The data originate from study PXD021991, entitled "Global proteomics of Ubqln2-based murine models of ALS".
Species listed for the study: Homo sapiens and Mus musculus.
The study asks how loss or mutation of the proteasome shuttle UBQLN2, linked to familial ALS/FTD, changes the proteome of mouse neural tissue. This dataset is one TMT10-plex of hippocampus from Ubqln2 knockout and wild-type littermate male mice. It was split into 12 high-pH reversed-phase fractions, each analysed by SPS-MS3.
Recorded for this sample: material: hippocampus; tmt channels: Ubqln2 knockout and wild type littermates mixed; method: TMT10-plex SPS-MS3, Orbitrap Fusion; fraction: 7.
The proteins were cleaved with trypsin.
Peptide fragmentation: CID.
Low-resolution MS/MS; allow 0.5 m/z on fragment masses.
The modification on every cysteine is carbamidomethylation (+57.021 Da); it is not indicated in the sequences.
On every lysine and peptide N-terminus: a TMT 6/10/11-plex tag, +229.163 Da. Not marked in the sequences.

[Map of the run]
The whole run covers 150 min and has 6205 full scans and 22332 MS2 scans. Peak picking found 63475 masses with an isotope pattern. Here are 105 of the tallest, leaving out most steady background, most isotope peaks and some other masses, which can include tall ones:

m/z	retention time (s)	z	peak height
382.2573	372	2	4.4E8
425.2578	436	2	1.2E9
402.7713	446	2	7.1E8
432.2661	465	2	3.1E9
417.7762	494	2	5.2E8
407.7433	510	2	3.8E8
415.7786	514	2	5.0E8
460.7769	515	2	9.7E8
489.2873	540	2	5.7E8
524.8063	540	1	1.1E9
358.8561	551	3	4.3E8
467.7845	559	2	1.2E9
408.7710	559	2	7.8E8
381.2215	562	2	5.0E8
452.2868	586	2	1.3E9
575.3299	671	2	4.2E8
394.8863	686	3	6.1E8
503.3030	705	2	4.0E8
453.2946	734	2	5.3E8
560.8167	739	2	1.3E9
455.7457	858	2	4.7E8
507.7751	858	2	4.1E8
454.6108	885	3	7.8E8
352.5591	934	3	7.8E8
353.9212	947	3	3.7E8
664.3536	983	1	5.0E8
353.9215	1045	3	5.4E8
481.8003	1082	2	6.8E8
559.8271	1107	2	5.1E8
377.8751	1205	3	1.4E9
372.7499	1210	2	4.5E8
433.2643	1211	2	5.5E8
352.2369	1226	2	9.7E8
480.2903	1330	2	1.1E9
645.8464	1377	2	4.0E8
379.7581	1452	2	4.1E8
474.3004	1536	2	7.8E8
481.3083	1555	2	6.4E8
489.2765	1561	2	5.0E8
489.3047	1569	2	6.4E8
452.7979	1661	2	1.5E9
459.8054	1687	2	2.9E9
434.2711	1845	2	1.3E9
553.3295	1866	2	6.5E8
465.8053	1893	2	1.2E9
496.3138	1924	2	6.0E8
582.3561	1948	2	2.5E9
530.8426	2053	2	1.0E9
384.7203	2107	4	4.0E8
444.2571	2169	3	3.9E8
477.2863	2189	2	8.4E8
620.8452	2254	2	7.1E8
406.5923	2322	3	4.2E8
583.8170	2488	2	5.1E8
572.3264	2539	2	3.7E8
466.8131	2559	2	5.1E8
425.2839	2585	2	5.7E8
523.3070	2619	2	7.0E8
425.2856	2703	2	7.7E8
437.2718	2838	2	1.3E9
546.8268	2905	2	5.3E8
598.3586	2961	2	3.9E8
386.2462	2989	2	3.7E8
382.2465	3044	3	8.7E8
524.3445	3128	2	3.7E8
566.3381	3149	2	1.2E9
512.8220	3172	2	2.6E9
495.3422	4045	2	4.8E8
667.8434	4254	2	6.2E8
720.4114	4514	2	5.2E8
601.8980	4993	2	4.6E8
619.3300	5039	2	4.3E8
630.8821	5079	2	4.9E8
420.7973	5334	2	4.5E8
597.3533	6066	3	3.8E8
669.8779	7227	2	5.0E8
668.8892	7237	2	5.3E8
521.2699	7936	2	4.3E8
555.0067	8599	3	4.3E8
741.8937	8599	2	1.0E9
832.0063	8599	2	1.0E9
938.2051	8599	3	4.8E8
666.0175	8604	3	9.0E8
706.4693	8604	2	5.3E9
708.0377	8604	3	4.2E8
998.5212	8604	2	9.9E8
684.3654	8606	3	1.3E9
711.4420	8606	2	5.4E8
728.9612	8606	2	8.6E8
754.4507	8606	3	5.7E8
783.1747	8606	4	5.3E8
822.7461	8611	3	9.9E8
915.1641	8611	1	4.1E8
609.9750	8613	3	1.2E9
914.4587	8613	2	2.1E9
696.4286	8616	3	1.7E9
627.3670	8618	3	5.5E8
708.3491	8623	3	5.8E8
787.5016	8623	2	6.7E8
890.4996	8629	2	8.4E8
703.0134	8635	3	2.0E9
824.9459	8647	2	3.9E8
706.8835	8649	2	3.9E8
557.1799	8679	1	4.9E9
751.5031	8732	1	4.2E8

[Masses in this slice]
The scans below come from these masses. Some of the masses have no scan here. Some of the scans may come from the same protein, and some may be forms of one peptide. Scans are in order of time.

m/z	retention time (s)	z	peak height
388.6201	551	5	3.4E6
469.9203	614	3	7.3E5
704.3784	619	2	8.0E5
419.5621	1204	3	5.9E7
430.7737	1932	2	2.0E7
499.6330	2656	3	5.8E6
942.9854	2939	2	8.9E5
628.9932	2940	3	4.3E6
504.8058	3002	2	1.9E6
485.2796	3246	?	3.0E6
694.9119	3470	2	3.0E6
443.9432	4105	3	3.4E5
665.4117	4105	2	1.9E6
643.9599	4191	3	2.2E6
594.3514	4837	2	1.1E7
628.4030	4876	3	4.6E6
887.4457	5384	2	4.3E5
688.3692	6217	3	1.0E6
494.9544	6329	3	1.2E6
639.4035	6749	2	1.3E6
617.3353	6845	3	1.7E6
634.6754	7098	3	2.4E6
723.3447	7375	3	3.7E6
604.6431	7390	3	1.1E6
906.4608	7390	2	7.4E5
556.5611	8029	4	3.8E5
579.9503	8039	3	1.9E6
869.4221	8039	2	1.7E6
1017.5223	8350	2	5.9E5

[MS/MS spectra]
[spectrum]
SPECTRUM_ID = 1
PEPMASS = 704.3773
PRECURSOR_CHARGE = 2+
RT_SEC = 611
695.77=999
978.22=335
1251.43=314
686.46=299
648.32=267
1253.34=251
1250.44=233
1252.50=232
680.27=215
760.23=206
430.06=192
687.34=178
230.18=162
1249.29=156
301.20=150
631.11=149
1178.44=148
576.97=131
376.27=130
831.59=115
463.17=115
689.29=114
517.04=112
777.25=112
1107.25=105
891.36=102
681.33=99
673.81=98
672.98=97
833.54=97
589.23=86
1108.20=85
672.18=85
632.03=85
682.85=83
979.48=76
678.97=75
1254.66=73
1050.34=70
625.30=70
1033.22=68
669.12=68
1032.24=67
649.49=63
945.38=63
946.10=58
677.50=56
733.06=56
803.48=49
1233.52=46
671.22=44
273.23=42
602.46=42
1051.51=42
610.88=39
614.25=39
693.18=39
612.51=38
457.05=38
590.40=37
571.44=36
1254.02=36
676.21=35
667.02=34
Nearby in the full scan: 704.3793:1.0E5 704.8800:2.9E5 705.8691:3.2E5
First choice: AESNEANSK (0.99)
Fragment annotation:
273.23,a(1)
301.20,b(1)
376.27,y(1)
430.06,b(2)
463.17,y(2)
517.04,b(3)
576.97,y(3)
614.25,b(4)-NH3
631.11,b(4)
648.32,y(4)
649.49,y(4) iso1
760.23,b(5)
777.25,y(5)
891.36,y(6)
945.38,b(7)
978.22,y(7)
1032.24,b(8)
1107.25,y(8)
1108.20,y(8) iso1

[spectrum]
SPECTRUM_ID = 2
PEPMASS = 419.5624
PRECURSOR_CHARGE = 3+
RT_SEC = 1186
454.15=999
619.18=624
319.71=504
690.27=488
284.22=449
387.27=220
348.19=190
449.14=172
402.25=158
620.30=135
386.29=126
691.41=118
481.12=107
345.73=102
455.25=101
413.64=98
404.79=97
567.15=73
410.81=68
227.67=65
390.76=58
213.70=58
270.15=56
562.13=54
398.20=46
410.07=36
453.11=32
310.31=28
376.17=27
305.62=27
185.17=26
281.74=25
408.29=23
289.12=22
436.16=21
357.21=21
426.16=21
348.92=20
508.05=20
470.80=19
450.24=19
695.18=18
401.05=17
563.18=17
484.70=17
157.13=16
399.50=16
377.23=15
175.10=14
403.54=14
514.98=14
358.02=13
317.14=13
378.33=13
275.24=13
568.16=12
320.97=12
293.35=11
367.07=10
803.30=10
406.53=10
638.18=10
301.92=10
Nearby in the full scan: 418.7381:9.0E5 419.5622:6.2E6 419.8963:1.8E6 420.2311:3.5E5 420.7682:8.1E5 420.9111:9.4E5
First choice: SHIAGLCNR (0.99)
Fragment annotation:
227.67,b(2)++
281.74,y(4)++
284.22,b(3)++
319.71,b(4)++
345.73,y(6)++
348.19,b(5)++
402.25,y(7)++
404.79,b(6)++
413.64,parent-H2O+++
426.16,a(2)
436.16,b(2)-H2O
449.14,y(3)
450.24,y(3) iso1
454.15,b(2)
455.25,b(2) iso1
562.13,y(4)
563.18,y(4) iso1
567.15,b(3)
568.16,b(3) iso1
619.18,y(5)
690.27,y(6)
691.41,y(6) iso1

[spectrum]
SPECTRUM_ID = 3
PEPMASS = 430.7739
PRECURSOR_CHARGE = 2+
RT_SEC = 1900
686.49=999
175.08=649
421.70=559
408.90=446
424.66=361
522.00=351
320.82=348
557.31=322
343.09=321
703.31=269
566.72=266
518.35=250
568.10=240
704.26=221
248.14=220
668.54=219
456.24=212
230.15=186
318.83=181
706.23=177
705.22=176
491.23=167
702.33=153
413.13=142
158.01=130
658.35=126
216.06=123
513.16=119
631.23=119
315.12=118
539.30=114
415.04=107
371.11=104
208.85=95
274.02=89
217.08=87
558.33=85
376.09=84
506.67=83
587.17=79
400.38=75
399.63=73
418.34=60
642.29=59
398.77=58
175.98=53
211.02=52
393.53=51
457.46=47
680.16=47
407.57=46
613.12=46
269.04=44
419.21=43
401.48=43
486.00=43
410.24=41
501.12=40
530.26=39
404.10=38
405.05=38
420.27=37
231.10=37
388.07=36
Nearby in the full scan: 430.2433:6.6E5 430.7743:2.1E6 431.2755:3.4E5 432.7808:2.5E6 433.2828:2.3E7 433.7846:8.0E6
First choice: none found

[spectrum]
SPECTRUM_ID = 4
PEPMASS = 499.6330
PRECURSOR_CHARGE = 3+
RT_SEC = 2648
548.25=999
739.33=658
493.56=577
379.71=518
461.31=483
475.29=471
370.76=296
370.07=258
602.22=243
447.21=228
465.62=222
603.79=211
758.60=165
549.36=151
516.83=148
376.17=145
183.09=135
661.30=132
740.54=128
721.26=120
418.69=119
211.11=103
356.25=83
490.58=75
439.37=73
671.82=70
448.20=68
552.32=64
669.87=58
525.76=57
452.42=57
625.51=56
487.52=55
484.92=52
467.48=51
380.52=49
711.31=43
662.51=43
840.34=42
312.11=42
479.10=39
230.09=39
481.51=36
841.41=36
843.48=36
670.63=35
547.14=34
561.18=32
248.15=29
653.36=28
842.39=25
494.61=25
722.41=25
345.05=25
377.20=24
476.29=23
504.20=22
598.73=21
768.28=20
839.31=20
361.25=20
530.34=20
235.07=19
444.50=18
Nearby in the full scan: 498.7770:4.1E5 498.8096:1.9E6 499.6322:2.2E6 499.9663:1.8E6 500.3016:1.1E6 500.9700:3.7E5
First choice: VTGDHPITAK (0.99)
Fragment annotation:
370.07,b(5)++
376.17,y(1)
377.20,y(1) iso1
379.71,y(5)++
418.69,b(6)++
447.21,y(2)
475.29,b(7)++
493.56,parent-H2O+++
516.83,b(8)-H2O++
548.25,y(3)
549.36,y(3) iso1
561.18,b(9)++
602.22,b(4)
661.30,y(4)
721.26,b(5)-H2O
722.41,b(5)-H2O iso1
739.33,b(5)

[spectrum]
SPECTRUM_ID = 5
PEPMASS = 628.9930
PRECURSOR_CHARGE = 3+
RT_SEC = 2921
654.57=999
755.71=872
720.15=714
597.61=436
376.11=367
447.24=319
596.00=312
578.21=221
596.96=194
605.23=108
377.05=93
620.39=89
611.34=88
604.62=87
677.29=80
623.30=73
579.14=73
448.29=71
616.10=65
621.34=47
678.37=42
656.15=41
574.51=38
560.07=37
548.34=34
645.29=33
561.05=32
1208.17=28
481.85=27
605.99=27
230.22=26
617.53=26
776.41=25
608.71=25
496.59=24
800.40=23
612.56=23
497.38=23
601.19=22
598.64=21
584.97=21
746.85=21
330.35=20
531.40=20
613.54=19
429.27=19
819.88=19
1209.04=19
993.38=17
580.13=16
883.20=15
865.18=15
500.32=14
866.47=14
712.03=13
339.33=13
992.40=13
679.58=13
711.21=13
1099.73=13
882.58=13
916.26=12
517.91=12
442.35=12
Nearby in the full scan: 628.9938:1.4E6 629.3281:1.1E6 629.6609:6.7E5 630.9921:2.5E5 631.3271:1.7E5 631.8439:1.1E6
First choice: TTESSQESEVMAK (0.99)
Fragment annotation:
376.11,y(1)
377.05,y(1) iso1
447.24,y(2)
448.29,y(2) iso1
496.59,b(7)++
578.21,y(3)
579.14,y(3) iso1
596.00,b(9)-H2O++
605.23,b(9)++
620.39,a(4)
645.29,b(10)-H2O++
654.57,b(10)++
677.29,y(4)
678.37,y(4) iso1
720.15,b(11)++
755.71,b(12)++
992.40,b(7)

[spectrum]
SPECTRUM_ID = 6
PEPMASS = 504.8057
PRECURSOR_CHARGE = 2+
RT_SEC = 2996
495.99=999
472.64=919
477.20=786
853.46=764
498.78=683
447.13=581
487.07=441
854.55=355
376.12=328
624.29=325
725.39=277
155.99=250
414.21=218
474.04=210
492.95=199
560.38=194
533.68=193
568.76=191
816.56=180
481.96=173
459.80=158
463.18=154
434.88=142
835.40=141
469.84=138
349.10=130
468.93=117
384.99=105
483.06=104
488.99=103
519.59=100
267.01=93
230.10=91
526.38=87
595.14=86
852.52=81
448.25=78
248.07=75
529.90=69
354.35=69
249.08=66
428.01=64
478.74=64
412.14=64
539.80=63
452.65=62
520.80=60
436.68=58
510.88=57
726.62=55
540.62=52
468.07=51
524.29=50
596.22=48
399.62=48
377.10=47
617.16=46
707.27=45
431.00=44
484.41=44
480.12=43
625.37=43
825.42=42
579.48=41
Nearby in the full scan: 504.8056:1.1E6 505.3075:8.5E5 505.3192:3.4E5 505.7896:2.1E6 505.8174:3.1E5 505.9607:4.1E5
First choice: ALPITQH (0.95)
Fragment annotation:
155.99,y(1)
267.01,y(2)-NH3
384.99,y(3)
414.21,b(2)
480.12,y(4)-H2O
495.99,parent-H2O++
595.14,y(5)
624.29,b(4)
625.37,b(4) iso1
725.39,b(5)
825.42,a(6)
835.40,b(6)-H2O
853.46,b(6)
854.55,b(6) iso1

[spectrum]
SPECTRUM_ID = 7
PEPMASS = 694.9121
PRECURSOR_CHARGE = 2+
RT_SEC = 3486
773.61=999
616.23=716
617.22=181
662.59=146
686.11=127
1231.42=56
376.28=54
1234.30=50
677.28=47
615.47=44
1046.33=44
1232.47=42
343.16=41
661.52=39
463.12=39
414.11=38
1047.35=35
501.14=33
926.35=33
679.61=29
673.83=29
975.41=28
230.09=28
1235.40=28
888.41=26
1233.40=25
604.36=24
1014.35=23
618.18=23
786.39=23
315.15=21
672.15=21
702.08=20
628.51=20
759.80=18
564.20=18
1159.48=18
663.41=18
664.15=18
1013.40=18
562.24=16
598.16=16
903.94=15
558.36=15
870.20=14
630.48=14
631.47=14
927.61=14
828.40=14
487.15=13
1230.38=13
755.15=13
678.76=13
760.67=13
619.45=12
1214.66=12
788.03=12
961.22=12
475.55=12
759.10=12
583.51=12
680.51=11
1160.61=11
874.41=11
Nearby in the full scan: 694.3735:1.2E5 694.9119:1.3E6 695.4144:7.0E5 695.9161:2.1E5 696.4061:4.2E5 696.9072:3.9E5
First choice: LASDPNVSK (0.99)
Fragment annotation:
315.15,a(1)
343.16,b(1)
376.28,y(1)
414.11,b(2)
463.12,y(2)
501.14,b(3)
616.23,b(4)
617.22,b(4) iso1
686.11,parent-H2O++
773.61,y(5)
888.41,y(6)
926.35,b(7)
975.41,y(7)
1046.33,y(8)
1047.35,y(8) iso1

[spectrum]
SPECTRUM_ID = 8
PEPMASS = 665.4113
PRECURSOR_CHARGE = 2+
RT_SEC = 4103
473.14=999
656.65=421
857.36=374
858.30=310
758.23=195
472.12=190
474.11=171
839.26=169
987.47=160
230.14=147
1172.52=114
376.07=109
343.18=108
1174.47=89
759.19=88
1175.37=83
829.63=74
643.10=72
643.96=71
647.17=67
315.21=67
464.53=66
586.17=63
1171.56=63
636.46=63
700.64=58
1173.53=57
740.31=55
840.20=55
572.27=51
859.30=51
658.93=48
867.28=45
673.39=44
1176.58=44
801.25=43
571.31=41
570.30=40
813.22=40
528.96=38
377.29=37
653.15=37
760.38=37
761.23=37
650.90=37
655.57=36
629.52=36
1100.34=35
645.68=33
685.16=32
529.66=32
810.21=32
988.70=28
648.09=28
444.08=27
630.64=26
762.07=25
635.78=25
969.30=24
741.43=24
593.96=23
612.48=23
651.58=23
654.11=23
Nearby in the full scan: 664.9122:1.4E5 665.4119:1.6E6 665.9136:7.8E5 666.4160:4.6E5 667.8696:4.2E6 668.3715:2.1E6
First choice: LEGGATVPK (0.99)
Fragment annotation:
315.21,a(1)
343.18,b(1)
376.07,y(1)
444.08,a(2)
472.12,b(2)
473.14,y(2)
474.11,y(2) iso1
572.27,y(3)
586.17,b(4)
656.65,parent-H2O++
673.39,y(4)
740.31,b(6)-H2O
741.43,b(6)-H2O iso1
758.23,b(6)
759.19,b(6) iso1
801.25,y(6)
839.26,b(7)-H2O
840.20,b(7)-H2O iso1
857.36,b(7)
969.30,y(8)-H2O
987.47,y(8)

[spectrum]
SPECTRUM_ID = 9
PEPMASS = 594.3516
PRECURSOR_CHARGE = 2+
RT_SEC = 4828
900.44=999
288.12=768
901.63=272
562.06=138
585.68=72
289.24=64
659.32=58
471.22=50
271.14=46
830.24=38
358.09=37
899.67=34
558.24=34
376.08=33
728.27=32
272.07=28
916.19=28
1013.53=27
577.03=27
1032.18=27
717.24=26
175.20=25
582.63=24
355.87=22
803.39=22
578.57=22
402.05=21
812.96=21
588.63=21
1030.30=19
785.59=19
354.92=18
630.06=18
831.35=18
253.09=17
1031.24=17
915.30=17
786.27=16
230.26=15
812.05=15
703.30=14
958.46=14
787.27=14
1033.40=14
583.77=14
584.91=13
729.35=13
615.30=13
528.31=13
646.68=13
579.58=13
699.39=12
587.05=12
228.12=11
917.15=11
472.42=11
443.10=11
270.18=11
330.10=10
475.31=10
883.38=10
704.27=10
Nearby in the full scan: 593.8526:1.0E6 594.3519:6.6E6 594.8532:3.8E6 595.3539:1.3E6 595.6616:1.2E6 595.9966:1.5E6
First choice: QLSGLGDLR (0.99)
Fragment annotation:
175.20,y(1)
271.14,y(2)-NH3
288.12,y(2)
358.09,b(1)
471.22,b(2)
558.24,b(3)
717.24,y(7)
728.27,b(5)
729.35,b(5) iso1
830.24,y(8)
831.35,y(8) iso1
900.44,b(7)
901.63,b(7) iso1
1013.53,b(8)

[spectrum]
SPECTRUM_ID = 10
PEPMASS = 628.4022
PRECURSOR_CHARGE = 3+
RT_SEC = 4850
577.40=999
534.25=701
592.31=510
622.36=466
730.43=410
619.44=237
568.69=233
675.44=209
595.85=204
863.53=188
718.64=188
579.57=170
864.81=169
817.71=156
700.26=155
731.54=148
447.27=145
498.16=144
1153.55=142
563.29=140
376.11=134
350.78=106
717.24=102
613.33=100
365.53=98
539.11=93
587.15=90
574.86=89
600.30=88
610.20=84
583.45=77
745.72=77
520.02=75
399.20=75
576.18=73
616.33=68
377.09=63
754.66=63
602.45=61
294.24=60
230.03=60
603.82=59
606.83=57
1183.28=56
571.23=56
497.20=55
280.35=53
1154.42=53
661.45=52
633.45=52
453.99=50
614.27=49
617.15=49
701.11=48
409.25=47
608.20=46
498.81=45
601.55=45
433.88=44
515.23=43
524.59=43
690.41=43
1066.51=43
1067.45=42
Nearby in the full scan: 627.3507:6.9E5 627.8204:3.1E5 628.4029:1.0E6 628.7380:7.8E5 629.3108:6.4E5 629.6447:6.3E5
First choice: KLPPTASPVSAK (0.99)
Fragment annotation:
294.24,b(1)++
350.78,b(2)++
376.11,y(1)
399.20,b(3)++
409.25,y(6)++
447.27,y(2)
498.16,b(5)++
534.25,y(3)
577.40,b(7)++
587.15,b(1)
592.31,y(10)++
616.33,y(4)-NH3
622.36,parent-H2O+++
633.45,y(4)
675.44,b(9)++
700.26,b(2)
701.11,b(2) iso1
730.43,y(5)
731.54,y(5) iso1
754.66,b(11)++
1066.51,b(6)
1153.55,b(7)
1154.42,b(7) iso1

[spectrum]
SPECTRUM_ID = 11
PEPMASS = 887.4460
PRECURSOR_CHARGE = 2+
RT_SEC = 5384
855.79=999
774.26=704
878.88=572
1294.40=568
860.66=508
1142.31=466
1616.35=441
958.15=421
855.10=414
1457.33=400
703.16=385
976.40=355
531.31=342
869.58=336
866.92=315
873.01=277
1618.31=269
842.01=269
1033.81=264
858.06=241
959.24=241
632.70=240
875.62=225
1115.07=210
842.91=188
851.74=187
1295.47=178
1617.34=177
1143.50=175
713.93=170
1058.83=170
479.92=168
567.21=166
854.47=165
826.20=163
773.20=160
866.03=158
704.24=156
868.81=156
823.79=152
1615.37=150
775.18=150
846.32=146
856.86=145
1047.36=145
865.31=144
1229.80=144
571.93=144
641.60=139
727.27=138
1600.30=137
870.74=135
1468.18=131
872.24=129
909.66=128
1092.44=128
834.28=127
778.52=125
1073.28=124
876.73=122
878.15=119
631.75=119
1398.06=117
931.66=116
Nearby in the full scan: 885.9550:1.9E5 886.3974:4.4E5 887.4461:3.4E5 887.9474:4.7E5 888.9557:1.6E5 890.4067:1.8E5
First choice: SYSCACLATGSVLR (0.99)
Fragment annotation:
531.31,y(5)
567.21,b(3)
703.16,y(7)
704.24,y(7) iso1
727.27,b(4)
878.15,parent-H2O++
958.15,b(6)
959.24,b(6) iso1
976.40,y(9)
1047.36,y(10)
1142.31,b(8)
1143.50,b(8) iso1
1294.40,y(12)
1295.47,y(12) iso1
1457.33,y(13)

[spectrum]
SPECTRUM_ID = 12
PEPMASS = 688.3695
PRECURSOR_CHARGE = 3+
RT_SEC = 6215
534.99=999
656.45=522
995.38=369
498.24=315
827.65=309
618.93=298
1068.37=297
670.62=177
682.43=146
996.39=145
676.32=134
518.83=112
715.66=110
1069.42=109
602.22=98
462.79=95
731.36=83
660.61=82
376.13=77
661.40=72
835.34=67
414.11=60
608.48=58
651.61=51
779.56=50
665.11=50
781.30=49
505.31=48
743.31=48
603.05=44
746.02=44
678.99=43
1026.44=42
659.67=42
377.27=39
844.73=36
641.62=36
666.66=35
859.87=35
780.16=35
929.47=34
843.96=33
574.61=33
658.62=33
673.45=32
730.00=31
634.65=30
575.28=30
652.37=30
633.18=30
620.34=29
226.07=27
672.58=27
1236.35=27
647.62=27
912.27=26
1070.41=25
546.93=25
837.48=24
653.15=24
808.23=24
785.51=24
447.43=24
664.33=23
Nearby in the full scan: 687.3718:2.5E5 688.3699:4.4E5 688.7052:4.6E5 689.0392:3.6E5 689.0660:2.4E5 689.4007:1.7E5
First choice: QMLPQPAPPQLSQADGR (0.90)
Fragment annotation:
462.79,b(6)++
498.24,b(7)++
534.99,y(10)++
546.93,b(8)++
602.22,b(3)
603.05,b(3) iso1
618.93,y(12)++
633.18,y(6)
715.66,b(11)++
731.36,y(14)++
995.38,b(7)
996.39,b(7) iso1
1068.37,y(10)
1069.42,y(10) iso1

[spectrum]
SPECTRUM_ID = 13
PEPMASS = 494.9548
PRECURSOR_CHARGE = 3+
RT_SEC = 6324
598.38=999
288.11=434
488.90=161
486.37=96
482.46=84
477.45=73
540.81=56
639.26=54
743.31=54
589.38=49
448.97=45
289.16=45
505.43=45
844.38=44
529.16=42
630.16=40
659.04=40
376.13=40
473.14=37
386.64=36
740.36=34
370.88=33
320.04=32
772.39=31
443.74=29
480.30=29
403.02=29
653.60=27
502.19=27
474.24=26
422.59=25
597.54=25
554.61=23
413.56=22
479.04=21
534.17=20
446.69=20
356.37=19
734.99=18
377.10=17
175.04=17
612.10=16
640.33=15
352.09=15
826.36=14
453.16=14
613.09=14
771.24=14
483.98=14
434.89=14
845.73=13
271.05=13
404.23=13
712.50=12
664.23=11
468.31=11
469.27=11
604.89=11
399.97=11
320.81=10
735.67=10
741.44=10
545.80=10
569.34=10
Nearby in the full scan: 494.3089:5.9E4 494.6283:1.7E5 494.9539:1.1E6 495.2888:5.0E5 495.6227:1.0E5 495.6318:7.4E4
First choice: GLETLTHVDLR (0.98)
Fragment annotation:
288.11,y(2)
320.04,y(5)++
482.46,b(7)-H2O++
488.90,parent-H2O+++
502.19,y(4)
529.16,b(3)
540.81,b(8)++
598.38,b(9)++
639.26,y(5)
640.33,y(5) iso1
740.36,y(6)
741.44,y(6) iso1
743.31,b(5)
844.38,b(6)

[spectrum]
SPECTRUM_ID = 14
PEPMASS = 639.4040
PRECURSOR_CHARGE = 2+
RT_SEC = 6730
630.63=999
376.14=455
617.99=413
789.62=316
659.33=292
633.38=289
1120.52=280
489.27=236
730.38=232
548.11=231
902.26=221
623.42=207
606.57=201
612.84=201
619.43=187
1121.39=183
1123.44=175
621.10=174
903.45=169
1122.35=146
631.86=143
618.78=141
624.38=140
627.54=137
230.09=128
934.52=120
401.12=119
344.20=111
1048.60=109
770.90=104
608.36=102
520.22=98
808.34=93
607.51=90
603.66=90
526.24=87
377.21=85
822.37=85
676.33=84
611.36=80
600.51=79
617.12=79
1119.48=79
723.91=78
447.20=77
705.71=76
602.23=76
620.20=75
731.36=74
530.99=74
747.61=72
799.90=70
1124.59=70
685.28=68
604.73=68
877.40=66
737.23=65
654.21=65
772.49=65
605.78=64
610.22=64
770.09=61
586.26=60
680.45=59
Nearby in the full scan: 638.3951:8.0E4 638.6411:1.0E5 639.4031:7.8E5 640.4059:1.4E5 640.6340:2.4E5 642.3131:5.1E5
First choice: NGFAGLIK (0.99)
Fragment annotation:
344.20,b(1)
376.14,y(1)
377.21,y(1) iso1
401.12,b(2)
489.27,y(2)
520.22,a(3)
548.11,b(3)
630.63,parent-H2O++
659.33,y(4)
676.33,b(5)
730.38,y(5)
731.36,y(5) iso1
877.40,y(6)
934.52,y(7)

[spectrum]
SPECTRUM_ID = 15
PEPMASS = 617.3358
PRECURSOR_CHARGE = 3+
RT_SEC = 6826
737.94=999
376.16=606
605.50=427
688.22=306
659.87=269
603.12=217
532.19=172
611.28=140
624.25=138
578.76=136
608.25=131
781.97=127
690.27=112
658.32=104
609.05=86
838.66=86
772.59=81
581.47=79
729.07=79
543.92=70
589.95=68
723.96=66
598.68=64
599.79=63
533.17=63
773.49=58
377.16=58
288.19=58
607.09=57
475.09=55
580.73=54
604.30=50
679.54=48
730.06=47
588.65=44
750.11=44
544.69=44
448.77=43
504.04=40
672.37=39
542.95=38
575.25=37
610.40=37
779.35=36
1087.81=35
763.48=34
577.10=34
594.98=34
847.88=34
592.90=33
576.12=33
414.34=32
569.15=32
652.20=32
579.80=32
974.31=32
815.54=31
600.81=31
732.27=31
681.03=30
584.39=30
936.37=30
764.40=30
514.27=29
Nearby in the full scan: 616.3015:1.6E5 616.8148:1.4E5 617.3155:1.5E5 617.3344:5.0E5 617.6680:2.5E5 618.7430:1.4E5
First choice: AIEFPDANCAGVK (0.99)
Fragment annotation:
376.16,y(1)
377.16,y(1) iso1
514.27,y(3)-H2O
532.19,y(3) or y(8)++
580.73,y(9)++
603.12,y(4)
604.30,y(4) iso1
611.28,parent-H2O+++
624.25,b(9)++
659.87,b(10)++
688.22,b(11)++
690.27,b(4)
737.94,b(12)++

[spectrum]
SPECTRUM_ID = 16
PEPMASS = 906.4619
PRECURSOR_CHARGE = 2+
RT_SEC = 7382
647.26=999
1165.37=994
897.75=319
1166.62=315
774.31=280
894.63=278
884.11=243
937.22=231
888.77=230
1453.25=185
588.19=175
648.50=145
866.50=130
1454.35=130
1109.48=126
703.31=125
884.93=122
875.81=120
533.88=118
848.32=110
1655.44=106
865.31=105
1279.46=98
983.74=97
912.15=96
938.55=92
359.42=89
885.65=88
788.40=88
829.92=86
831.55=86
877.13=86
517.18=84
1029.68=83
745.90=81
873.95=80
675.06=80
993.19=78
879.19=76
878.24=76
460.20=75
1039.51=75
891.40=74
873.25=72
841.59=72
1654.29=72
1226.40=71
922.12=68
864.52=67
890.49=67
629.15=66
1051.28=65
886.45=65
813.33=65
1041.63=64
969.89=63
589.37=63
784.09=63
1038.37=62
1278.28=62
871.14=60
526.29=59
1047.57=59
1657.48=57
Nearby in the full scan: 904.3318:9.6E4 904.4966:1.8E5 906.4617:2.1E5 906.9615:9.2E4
First choice: ETGWAYLDLSTNGR (0.99)
Fragment annotation:
460.20,b(2)
517.18,b(3)
629.15,y(6)-H2O
647.26,y(6)
703.31,b(4)
774.31,b(5)
897.75,parent-H2O++
937.22,b(6)
1038.37,y(9)
1109.48,y(10)
1165.37,b(8)

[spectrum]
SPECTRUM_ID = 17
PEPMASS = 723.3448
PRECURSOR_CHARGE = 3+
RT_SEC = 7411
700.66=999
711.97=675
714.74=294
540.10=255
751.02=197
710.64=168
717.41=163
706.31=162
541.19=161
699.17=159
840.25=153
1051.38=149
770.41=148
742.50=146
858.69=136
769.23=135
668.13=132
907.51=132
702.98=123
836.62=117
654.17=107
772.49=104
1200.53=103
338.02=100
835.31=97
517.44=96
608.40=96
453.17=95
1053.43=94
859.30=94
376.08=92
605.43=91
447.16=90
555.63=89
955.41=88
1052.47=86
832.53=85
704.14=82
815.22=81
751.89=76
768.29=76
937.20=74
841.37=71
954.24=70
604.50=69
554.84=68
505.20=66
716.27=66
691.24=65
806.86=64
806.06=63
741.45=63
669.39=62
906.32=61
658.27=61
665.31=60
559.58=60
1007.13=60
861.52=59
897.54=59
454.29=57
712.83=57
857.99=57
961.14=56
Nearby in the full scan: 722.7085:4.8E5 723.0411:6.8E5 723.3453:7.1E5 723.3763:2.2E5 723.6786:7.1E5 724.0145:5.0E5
First choice: FVEVMSEYNATQSDYR (0.99)
Fragment annotation:
338.02,y(2)
453.17,y(3)
540.10,y(4)
559.58,y(9)++
658.27,y(11)-H2O++
668.13,y(5)
691.24,b(10)-H2O++
700.66,b(10)++
717.41,parent-H2O+++
751.02,b(11)++
769.23,y(6)
815.22,b(12)++
835.31,b(5)
840.25,y(7)
841.37,y(7) iso1
954.24,y(8)
1051.38,b(7)
1052.47,b(7) iso1

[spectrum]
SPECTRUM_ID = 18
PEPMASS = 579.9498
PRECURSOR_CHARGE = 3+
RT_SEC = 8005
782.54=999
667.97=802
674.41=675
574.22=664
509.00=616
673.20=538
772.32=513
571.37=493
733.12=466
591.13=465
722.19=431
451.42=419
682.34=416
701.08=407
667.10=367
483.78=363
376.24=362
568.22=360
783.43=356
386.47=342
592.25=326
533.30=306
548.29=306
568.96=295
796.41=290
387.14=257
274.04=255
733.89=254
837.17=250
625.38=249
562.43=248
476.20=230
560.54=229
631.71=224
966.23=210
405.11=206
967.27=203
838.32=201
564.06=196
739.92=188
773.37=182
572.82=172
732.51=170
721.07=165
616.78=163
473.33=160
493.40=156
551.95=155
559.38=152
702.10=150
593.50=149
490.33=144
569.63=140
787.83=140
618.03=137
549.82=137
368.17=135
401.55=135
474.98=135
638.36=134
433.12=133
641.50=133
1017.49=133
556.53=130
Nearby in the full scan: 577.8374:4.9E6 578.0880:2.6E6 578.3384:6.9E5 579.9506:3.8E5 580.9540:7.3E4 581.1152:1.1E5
First choice: DQSLVEDMDAMVR (0.99)
Fragment annotation:
274.04,y(2)
405.11,y(3)
451.42,b(6)++
476.20,y(4)
483.78,y(8)++
509.00,b(7)++
533.30,y(9)++
591.13,y(5)
631.71,b(9)++
667.10,b(10)++
673.20,b(4)
722.19,y(6)
733.12,b(11)++
772.32,b(5)
773.37,b(5) iso1
782.54,b(12)++
837.17,y(7)
966.23,y(8)

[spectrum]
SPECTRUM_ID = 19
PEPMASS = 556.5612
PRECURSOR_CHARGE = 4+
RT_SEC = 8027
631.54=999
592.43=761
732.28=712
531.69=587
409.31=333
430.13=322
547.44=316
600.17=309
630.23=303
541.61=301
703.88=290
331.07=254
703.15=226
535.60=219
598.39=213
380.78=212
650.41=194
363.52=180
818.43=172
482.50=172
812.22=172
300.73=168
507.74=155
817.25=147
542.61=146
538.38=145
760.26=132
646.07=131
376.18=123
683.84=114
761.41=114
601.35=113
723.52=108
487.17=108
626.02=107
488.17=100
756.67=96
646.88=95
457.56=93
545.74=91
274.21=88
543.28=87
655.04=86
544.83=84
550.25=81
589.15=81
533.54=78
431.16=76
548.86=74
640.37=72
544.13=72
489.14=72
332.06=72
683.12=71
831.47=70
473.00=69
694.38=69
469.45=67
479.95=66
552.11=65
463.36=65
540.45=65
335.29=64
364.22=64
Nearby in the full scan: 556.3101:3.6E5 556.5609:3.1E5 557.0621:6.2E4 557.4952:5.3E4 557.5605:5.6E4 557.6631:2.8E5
First choice: GTVLCGPPPAVENASLVGVR with an M+1 precursor (0.99)
Fragment annotation:
331.07,y(3)
430.13,y(4)
431.16,y(4) iso1
487.17,b(3)
543.28,y(5)
600.17,b(4)
601.35,b(4) iso1
630.23,y(6)
655.04,y(13)++
694.38,y(14)-H2O++
732.28,y(15)++
760.26,b(5)
817.25,b(6)
831.47,b(15)-H2O++

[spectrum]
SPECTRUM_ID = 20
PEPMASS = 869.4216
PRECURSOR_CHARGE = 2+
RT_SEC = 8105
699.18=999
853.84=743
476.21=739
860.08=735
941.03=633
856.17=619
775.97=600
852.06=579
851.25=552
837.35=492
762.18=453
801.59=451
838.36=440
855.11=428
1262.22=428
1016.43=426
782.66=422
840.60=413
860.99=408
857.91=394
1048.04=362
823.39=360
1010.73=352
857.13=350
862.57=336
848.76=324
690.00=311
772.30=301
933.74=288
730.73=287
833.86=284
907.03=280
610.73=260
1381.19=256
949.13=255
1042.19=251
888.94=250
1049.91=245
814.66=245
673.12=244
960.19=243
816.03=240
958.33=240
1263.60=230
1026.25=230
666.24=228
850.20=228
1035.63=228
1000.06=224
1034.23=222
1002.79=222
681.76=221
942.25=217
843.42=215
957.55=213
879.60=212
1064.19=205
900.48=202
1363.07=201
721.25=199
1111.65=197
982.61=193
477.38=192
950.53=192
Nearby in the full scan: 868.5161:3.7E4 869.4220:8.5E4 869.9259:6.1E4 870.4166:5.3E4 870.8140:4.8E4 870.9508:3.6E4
Same neutral mass as scan 18, at another charge, but 2 min later. The peaks in common include that scan's b(4), b(5), y(4) and y(7).
First choice: DQSLVEDMDAMVR (0.90)
Fragment annotation:
476.21,y(4)
477.38,y(4) iso1
673.12,b(4)
772.30,b(5)
837.35,y(7)
860.08,parent-H2O++
1016.43,b(7)

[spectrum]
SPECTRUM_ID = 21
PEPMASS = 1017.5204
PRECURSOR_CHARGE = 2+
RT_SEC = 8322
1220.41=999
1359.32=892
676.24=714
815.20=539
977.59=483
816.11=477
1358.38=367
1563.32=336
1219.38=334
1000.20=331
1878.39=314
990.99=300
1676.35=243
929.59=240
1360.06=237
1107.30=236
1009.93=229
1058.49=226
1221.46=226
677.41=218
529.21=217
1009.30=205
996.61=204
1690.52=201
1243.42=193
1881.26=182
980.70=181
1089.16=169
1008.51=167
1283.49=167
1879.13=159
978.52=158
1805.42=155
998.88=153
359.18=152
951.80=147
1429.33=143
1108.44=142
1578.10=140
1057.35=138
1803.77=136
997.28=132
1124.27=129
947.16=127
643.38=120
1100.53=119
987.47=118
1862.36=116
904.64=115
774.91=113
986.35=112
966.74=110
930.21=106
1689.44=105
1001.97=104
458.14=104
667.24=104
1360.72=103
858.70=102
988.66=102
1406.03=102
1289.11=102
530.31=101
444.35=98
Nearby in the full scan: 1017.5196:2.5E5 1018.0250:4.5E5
First choice: ELGNGDIEGEDAFLLGR (0.99)
Fragment annotation:
359.18,b(1)
458.14,y(4)
529.21,b(3)
530.31,b(3) iso1
643.38,b(4)
676.24,y(6)
677.41,y(6) iso1
815.20,b(6)
977.59,y(9)
978.52,y(9) iso1
1008.51,parent-H2O++
1057.35,b(8)
1219.38,y(11)
1243.42,b(10)
1358.38,b(11)
1429.33,b(12)

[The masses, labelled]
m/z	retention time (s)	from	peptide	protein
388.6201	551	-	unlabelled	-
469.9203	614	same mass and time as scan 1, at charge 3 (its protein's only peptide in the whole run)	AESNEANSK	Bbs1 (rests on one peptide)
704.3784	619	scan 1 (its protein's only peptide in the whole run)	AESNEANSK	Bbs1 (rests on one peptide)
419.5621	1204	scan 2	SHIAGLCNR	Atp1a3
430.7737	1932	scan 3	unlabelled	-
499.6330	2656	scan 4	VTGDHPITAK	Atp1a3 (or a close relative)
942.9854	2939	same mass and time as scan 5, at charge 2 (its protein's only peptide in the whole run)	TTESSQESEVMAK	Dgkd (rests on one peptide)
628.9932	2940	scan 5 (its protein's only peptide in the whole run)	TTESSQESEVMAK	Dgkd (rests on one peptide)
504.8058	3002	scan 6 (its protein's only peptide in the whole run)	ALPITQH	Xab2 (rests on one peptide)
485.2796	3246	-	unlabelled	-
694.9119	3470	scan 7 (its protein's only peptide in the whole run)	LASDPNVSK	Frmd4a (rests on one peptide)
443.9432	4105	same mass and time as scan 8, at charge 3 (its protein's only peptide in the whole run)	LEGGATVPK	Carmil1 (rests on one peptide)
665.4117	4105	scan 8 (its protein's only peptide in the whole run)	LEGGATVPK	Carmil1 (rests on one peptide)
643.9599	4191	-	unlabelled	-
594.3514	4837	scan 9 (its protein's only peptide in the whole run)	QLSGLGDLR	Fam81a (rests on one peptide)
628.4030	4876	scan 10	KLPPTASPVSAK	Hdac6
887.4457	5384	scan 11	SYSCACLATGSVLR	Hdac6
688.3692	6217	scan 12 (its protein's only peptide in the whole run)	QMLPQPAPPQLSQADGR	Ttbk1 (rests on one peptide)
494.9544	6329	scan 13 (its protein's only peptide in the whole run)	GLETLTHVDLR	Lgi4 (rests on one peptide)
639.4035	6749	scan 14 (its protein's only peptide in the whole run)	NGFAGLIK	Lrrtm2 (rests on one peptide)
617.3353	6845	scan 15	AIEFPDANCAGVK	Luzp1
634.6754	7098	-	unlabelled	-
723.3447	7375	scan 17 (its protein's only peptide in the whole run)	FVEVMSEYNATQSDYR	Stx1a (rests on one peptide)
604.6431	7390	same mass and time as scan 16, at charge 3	ETGWAYLDLSTNGR	Plbd2
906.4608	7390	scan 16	ETGWAYLDLSTNGR	Plbd2
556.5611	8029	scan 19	GTVLCGPPPAVENASLVGVR with an M+1 precursor	Ncan
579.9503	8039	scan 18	DQSLVEDMDAMVR	Plbd2
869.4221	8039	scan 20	DQSLVEDMDAMVR	Plbd2
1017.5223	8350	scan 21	ELGNGDIEGEDAFLLGR	Luzp1

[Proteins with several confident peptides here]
- Scans 2 and 4: 2 peptides of Sodium/potassium-transporting ATPase subunit alpha-3 (Atp1a3, Q6PIC6). These scans cover residues 412-420 and 606-615 of its 1013 residues. 1 of the peptides could also come from a close relative.
- Scans 10 and 11: 2 peptides of Protein deacetylase HDAC6 (Hdac6, Q9Z2V5). These scans cover residues 179-192 and 853-864 of its 1149 residues.
- Scans 15 and 21: 2 peptides of Leucine zipper protein 1 (Luzp1, Q8R4U7). These scans cover residues 353-369 and 728-740 of its 1068 residues.
- Scans 16, 18 and 20: 2 peptides of Putative phospholipase B-like 2 (Plbd2, Q3TCN2). These scans cover residues 100-113 and 470-482 of its 594 residues.